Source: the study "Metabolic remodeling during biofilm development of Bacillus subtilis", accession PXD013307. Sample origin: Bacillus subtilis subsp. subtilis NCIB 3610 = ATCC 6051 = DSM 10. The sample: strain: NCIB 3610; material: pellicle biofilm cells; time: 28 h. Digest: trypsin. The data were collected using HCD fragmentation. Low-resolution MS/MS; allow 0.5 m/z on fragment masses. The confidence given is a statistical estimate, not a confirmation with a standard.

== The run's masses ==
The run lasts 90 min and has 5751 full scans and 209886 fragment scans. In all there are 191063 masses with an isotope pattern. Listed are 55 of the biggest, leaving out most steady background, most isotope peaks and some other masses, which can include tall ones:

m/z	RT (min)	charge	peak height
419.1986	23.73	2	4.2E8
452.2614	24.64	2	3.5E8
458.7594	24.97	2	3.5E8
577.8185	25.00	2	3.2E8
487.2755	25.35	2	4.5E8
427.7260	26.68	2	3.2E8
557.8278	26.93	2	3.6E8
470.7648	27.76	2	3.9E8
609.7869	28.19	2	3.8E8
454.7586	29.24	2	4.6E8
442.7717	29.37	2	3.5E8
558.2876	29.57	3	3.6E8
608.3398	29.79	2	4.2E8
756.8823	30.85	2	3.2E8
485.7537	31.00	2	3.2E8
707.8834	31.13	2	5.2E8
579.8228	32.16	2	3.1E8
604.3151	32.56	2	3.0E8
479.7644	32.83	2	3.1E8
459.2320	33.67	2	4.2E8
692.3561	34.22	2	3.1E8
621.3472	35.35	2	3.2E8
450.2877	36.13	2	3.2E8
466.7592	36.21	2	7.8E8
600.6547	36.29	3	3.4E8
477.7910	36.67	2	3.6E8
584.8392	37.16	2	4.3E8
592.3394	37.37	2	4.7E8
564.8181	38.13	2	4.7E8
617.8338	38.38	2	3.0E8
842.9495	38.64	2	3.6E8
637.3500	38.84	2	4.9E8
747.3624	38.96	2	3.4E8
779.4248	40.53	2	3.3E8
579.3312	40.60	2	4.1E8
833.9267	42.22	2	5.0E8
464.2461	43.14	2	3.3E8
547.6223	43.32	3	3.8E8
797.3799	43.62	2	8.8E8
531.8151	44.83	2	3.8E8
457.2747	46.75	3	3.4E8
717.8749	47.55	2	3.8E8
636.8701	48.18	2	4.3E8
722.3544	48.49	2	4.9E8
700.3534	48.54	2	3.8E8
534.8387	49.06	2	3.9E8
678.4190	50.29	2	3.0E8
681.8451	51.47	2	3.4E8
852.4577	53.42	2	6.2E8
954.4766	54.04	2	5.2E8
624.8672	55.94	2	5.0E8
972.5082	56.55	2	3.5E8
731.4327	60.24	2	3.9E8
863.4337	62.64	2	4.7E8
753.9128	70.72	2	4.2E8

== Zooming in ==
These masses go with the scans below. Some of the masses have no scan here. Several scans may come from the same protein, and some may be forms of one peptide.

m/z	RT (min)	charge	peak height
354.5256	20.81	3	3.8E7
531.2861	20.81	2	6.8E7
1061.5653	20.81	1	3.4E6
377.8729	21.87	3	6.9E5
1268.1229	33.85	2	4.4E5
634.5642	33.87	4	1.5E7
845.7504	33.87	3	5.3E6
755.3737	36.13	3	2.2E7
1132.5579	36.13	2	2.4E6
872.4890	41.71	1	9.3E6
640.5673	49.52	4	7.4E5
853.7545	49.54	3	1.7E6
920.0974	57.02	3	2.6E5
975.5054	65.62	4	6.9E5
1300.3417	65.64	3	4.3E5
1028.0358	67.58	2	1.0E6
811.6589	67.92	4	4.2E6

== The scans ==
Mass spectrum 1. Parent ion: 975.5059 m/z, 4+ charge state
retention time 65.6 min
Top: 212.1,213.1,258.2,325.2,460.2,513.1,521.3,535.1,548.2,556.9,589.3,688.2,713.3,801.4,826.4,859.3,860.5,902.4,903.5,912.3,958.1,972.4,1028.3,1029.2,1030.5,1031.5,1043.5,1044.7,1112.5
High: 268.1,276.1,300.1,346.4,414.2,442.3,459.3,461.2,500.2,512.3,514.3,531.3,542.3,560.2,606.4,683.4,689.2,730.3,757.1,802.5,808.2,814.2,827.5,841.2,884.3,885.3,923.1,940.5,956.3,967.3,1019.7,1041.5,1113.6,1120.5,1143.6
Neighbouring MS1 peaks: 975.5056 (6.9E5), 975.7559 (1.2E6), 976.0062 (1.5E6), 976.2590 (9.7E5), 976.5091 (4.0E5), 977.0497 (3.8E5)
Identified fragments: {"589.3": "y5", "1030.5": "y9", "688.2": "y6", "1028.3": "b21++ or y19++", "460.2": "y4", "556.9": "b11++", "1112.5": "b11", "902.4": "y8", "826.4": "b8", "801.4": "y7", "521.3": "b10++", "1031.5": "y9 isotope", "713.3": "b7", "689.2": "y6 isotope", "276.1": "y2", "1143.6": "y10", "940.5": "b9", "300.1": "b3", "923.1": "b19++", "606.4": "b12++", "802.5": "y7 isotope", "827.5": "b8 isotope", "1041.5": "b10"}
Sequence: SVLSAK(+70.04)GLNTAVGDEGGFAPNLGSNEEALQTIVEAIEK [70%]
Protein: Enolase (eno, P37869), if the peptide is right

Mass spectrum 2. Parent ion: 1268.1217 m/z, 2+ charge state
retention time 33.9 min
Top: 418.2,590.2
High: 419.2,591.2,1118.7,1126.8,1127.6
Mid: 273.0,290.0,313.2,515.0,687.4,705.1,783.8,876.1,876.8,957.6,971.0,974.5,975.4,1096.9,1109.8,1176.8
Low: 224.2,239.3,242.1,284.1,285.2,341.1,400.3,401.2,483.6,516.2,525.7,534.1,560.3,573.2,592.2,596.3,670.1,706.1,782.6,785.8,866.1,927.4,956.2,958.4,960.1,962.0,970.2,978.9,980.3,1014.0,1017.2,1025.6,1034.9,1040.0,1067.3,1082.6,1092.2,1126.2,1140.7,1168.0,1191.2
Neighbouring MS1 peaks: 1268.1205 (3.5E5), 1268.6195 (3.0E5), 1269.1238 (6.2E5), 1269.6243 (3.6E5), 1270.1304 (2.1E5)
Identified fragments: {"418.2": "y3", "590.2": "y5", "1126.8": "y21++", "591.2": "y5 isotope", "419.2": "y3 isotope", "974.5": "y8", "705.1": "y6", "783.8": "y13++", "290.0": "y2", "975.4": "y8 isotope", "273.0": "y2-NH3", "401.2": "y3-NH3", "706.1": "y6 isotope", "284.1": "b3", "596.3": "b7", "573.2": "y5-NH3"}
Sequence: ALVPSGASTGEYEAVELRDGDKDR [99%]
Protein: Enolase (eno, P37869)

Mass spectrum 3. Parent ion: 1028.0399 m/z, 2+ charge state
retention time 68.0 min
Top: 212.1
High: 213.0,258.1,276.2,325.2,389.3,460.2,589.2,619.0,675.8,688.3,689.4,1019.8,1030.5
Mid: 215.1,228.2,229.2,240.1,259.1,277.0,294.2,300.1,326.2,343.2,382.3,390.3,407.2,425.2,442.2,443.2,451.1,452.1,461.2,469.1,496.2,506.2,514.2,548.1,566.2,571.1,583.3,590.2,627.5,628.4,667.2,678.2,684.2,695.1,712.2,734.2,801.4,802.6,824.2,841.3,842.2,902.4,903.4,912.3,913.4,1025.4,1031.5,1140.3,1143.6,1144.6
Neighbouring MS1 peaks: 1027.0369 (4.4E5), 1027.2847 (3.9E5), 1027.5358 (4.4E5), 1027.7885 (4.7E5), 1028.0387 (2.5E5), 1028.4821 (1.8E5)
Identified fragments: {"212.1": "b2", "460.2": "y4", "325.2": "b3", "688.3": "y6", "589.2": "y5", "276.2": "y2", "1019.8": "p-NH3++", "389.3": "y3", "1030.5": "y9", "1031.5": "y9 isotope", "902.4": "y8", "590.2": "y5 isotope", "1143.6": "y10", "712.2": "b7", "912.3": "b9", "801.4": "y7", "461.2": "y4 isotope", "469.1": "b5", "443.2": "y4-NH3", "913.4": "b9 isotope", "824.2": "b8-NH3", "442.2": "y4-H2O", "1025.4": "b10", "382.3": "b4", "566.2": "b6-NH3", "684.2": "a7", "841.3": "b8", "390.3": "y3 isotope", "452.1": "b5-NH3", "583.3": "b6", "451.1": "b5-H2O"}
Sequence: PNLGSNEEALQTIVEAIEK [99%]
Protein: Enolase (eno, P37869)

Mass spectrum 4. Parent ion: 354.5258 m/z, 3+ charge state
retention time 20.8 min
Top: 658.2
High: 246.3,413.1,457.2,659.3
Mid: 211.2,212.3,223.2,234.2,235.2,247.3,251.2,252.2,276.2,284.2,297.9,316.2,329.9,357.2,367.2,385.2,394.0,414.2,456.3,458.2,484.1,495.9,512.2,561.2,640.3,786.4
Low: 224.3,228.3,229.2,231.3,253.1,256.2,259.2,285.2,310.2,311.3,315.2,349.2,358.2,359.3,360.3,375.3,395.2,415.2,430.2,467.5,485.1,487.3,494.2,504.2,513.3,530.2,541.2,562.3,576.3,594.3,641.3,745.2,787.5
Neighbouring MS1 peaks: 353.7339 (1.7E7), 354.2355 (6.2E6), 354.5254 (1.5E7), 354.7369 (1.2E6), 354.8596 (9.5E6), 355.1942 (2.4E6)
Identified fragments: {"658.2": "y6", "659.3": "y6 isotope", "246.3": "y2", "251.2": "b5++", "495.9": "y9++", "394.0": "y7++", "561.2": "y5", "640.3": "y6-H2O", "329.9": "y6++", "385.2": "y7-NH3++ or y7-H2O++", "786.4": "y7", "276.2": "b3", "787.5": "y7 isotope", "504.2": "y4", "562.3": "y5 isotope"}
Sequence: AGFKPGEEVK [99%]
Protein: Enolase (eno, P37869)

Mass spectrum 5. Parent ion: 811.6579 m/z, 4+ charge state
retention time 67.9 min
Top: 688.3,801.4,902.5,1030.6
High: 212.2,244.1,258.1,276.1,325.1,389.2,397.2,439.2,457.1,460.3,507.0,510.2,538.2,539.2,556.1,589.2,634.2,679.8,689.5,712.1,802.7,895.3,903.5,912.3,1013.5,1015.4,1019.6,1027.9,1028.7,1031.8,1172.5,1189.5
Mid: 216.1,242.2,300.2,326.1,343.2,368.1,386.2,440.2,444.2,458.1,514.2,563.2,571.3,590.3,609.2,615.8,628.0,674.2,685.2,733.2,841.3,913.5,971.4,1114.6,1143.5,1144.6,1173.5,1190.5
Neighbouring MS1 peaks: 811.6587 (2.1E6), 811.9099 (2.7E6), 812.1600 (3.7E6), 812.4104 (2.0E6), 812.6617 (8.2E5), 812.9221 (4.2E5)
Against scan 3, this peptide measures about 1188.54 Da heavier. Recurring here: that scan's y3, y4, y5, y6, y7, y8, y9 and y10.
Identified fragments: {"688.3": "y6", "902.5": "y8", "1030.6": "y9", "801.4": "y7", "589.2": "y5", "903.5": "y8 isotope", "457.1": "b5", "460.3": "y4", "556.1": "b6", "539.2": "b6-NH3", "538.2": "b6-H2O", "276.1": "y2", "1027.9": "y19++", "1013.5": "y9-NH3", "1172.5": "b13-NH3", "389.2": "y3", "1189.5": "b13", "258.1": "y2-H2O", "1015.4": "b21++", "386.2": "b4", "1143.5": "y10", "971.4": "b11", "571.3": "y5-H2O", "590.3": "y5 isotope", "1144.6": "y10 isotope", "1190.5": "b13 isotope", "1173.5": "b13-NH3 isotope", "368.1": "b4-H2O", "458.1": "b5 isotope"}
Sequence: GLNTAVGDEGGFAPNLGSNEEALQTIVEAIEK [90%]
Protein: Enolase (eno, P37869)

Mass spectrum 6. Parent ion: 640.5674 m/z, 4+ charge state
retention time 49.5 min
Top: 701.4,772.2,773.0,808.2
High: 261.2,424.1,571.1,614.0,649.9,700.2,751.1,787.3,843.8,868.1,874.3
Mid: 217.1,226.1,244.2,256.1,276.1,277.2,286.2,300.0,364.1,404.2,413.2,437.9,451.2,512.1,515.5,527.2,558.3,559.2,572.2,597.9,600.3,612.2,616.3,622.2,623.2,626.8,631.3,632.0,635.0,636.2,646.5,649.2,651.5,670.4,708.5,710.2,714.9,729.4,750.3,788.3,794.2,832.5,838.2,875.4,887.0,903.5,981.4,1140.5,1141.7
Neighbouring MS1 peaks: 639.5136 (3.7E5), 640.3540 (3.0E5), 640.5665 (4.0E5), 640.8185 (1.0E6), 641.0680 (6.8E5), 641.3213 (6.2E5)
Identified fragments: {"808.2": "b15++", "772.2": "b14++", "874.3": "y7", "571.1": "y4", "843.8": "b16++", "787.3": "y6", "700.2": "y5", "261.2": "y2", "614.0": "b11++", "424.1": "y3", "649.2": "b12++", "636.2": "p-H2O++++", "276.1": "b3", "875.4": "y7 isotope", "714.9": "b13++ or y13-H2O++", "572.2": "y4 isotope", "558.3": "b6", "788.3": "y6 isotope", "515.5": "b14+++", "286.2": "y4++", "632.0": "y11++", "670.4": "b7-NH3", "887.0": "b17++", "404.2": "b4"}
Sequence: AGFKPGEEVK(+70.04)LAMDAASSEFYNK [80%]
Protein: Enolase (eno, P37869), if the peptide is right

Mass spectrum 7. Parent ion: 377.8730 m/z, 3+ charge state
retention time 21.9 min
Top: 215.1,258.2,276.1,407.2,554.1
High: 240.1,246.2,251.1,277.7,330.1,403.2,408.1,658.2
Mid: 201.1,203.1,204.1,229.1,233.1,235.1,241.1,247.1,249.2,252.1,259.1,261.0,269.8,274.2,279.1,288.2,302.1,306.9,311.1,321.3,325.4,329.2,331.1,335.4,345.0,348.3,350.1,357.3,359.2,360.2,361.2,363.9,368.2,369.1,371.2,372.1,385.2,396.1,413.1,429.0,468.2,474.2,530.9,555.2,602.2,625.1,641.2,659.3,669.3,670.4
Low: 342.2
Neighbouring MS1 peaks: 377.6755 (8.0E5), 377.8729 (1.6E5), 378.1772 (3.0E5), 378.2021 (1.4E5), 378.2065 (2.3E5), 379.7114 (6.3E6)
Identified fragments: no assignments
Sequence: unassigned

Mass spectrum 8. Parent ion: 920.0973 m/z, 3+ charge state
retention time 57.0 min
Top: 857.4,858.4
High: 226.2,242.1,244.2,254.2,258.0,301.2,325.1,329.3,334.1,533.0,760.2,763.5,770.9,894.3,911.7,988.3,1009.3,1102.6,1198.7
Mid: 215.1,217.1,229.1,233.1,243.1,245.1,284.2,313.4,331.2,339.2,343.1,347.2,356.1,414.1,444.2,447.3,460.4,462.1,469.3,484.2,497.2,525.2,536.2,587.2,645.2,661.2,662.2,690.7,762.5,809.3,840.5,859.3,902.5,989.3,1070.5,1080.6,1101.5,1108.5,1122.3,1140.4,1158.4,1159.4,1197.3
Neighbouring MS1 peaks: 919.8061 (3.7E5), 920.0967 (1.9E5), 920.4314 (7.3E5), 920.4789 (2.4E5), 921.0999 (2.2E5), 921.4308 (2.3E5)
Identified fragments: {"857.4": "y8", "858.4": "y8 isotope", "244.2": "b3", "988.3": "y9", "533.0": "y4", "894.3": "b9", "1009.3": "b10", "760.2": "y7", "690.7": "b13++ or y12++", "661.2": "y6", "284.2": "b6++", "331.2": "y6++", "587.2": "y5-NH3", "1122.3": "b11", "1101.5": "y10", "989.3": "y9 isotope"}
Sequence: GGEHADNNVDIQEFMIMPVGAPNFR [99%]
Protein: Enolase (eno, P37869)

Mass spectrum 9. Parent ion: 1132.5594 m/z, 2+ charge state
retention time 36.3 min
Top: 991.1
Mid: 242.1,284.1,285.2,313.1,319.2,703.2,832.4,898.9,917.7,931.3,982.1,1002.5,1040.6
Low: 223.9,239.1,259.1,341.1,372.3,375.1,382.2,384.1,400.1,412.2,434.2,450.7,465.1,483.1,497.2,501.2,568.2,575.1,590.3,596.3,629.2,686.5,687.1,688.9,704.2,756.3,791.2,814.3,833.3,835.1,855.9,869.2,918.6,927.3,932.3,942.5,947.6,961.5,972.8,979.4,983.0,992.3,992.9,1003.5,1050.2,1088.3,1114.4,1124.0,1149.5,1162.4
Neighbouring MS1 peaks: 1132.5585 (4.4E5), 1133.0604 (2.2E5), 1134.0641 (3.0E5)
Relative to scan 2, this peptide measures about 271.12 Da lighter. Recurring here: scan 2's b3 and b7. Shifted by that mass, divided by the ion's charge: that scan's y5 to 319.2 (y3 here), y6 to 434.2 (y4 here), y8 to 703.2 (y6 here), y21++ to 991.1 (y19++ here).
Identified fragments: {"991.1": "y19++", "982.1": "y19-H2O++", "832.4": "y7", "284.1": "b3", "1002.5": "y9", "703.2": "y6", "319.2": "y3", "898.9": "y17++", "931.3": "y8", "704.2": "y6 isotope", "1114.4": "y10-NH3", "1003.5": "y9 isotope", "596.3": "b7", "833.3": "y7 isotope", "497.2": "a6", "932.3": "y8 isotope", "590.3": "y5", "434.2": "y4"}
Sequence: ALVPSGASTGEYEAVELRDGDK [99%]
Protein: Enolase (eno, P37869)

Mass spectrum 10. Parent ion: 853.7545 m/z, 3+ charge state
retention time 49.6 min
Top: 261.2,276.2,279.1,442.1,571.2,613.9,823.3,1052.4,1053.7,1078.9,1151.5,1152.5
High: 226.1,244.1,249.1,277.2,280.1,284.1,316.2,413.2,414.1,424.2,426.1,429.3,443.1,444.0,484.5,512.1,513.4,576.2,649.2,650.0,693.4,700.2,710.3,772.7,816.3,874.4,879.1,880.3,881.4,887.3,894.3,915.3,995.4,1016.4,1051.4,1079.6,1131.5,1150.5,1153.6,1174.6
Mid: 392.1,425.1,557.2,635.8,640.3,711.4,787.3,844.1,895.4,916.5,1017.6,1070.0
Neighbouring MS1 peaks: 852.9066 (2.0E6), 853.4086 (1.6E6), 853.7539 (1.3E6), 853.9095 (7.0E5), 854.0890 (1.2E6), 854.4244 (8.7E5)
Identified fragments: {"1078.9": "y19++", "276.2": "b3", "261.2": "y2", "571.2": "y4", "823.3": "y14++", "613.9": "b11++", "424.2": "y3", "772.7": "b14++", "995.4": "b19++", "1016.4": "y9", "649.2": "b12++", "816.3": "b8", "915.3": "b9", "244.1": "y2-NH3", "887.3": "b17++", "1131.5": "y10", "874.4": "y7", "1150.5": "b21++", "700.2": "y5", "640.3": "b12-H2O++", "787.3": "y6"}
Sequence: AGFKPGEEVK(+70.04)LAMDAASSEFYNK [85%]
Protein: Enolase (eno, P37869)

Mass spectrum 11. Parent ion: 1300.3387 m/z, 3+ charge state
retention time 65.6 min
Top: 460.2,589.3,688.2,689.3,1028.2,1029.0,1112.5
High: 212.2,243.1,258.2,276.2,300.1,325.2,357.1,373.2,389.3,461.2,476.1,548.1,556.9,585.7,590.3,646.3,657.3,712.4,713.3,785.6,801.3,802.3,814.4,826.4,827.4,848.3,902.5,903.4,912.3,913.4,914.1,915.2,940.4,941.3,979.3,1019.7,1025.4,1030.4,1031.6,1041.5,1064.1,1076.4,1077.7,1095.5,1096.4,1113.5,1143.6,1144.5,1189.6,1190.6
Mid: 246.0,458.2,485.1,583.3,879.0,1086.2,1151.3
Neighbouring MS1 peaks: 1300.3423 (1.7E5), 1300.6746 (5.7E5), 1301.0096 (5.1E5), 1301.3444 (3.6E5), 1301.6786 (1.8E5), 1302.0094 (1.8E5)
Relative to scan 5, the neutral mass is about 655.39 Da heavier. Recurring here: that scan's y4, y5, y6, y7, y8, y9, y10 and y19++. Shifted by that mass: that scan's b4 to 1041.5 (b10 here), b5 to 1112.5 (b11 here).
Identified fragments: {"1029.0": "b21++", "1028.2": "y19++", "688.2": "y6", "589.3": "y5", "1112.5": "b11", "460.2": "y4", "1143.6": "y10", "826.4": "b8", "389.3": "y3", "902.5": "y8", "1030.4": "y9", "276.2": "y2", "713.3": "b7", "1144.5": "y10 isotope", "1031.6": "y9 isotope", "940.4": "b9", "801.3": "y7", "785.6": "b16++", "1095.5": "b11-NH3", "556.9": "b11++", "357.1": "b7++", "300.1": "b3", "1041.5": "b10", "590.3": "y5 isotope", "1096.4": "b11-NH3 isotope", "458.2": "b5"}
Sequence: SVLSAK(+70.04)GLNTAVGDEGGFAPNLGSNEEALQTIVEAIEK [85%]
Protein: Enolase (eno, P37869)

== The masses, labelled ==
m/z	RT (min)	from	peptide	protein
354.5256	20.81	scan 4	AGFKPGEEVK	eno
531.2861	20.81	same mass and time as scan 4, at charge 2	AGFKPGEEVK	eno
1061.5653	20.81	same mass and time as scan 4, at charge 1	AGFKPGEEVK	eno
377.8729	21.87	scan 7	unknown	-
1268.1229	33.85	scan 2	ALVPSGASTGEYEAVELRDGDKDR	eno
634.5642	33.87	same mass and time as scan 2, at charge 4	ALVPSGASTGEYEAVELRDGDKDR	eno
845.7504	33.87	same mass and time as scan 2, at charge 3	ALVPSGASTGEYEAVELRDGDKDR	eno
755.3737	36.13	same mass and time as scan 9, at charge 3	ALVPSGASTGEYEAVELRDGDK	eno
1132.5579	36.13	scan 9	ALVPSGASTGEYEAVELRDGDK	eno
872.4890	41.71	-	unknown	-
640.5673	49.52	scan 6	AGFKPGEEVK(+70.04)LAMDAASSEFYNK (uncertain)	eno, if the peptide is right
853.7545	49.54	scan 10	AGFKPGEEVK(+70.04)LAMDAASSEFYNK	eno
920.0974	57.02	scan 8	GGEHADNNVDIQEFMIMPVGAPNFR	eno
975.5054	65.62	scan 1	SVLSAK(+70.04)GLNTAVGDEGGFAPNLGSNEEALQTIVEAIEK (uncertain)	eno, if the peptide is right
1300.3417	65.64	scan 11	SVLSAK(+70.04)GLNTAVGDEGGFAPNLGSNEEALQTIVEAIEK	eno
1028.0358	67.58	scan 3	PNLGSNEEALQTIVEAIEK	eno
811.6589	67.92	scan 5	GLNTAVGDEGGFAPNLGSNEEALQTIVEAIEK	eno

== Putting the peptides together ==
- Scans 2, 3, 4, 5, 8, 9, 10 and 11: 8 peptides of Enolase (eno, P37869). These scans cover residues 35-58, 152-176 and 191-251 of its 430 residues. Scans 1 and 6 may belong here too.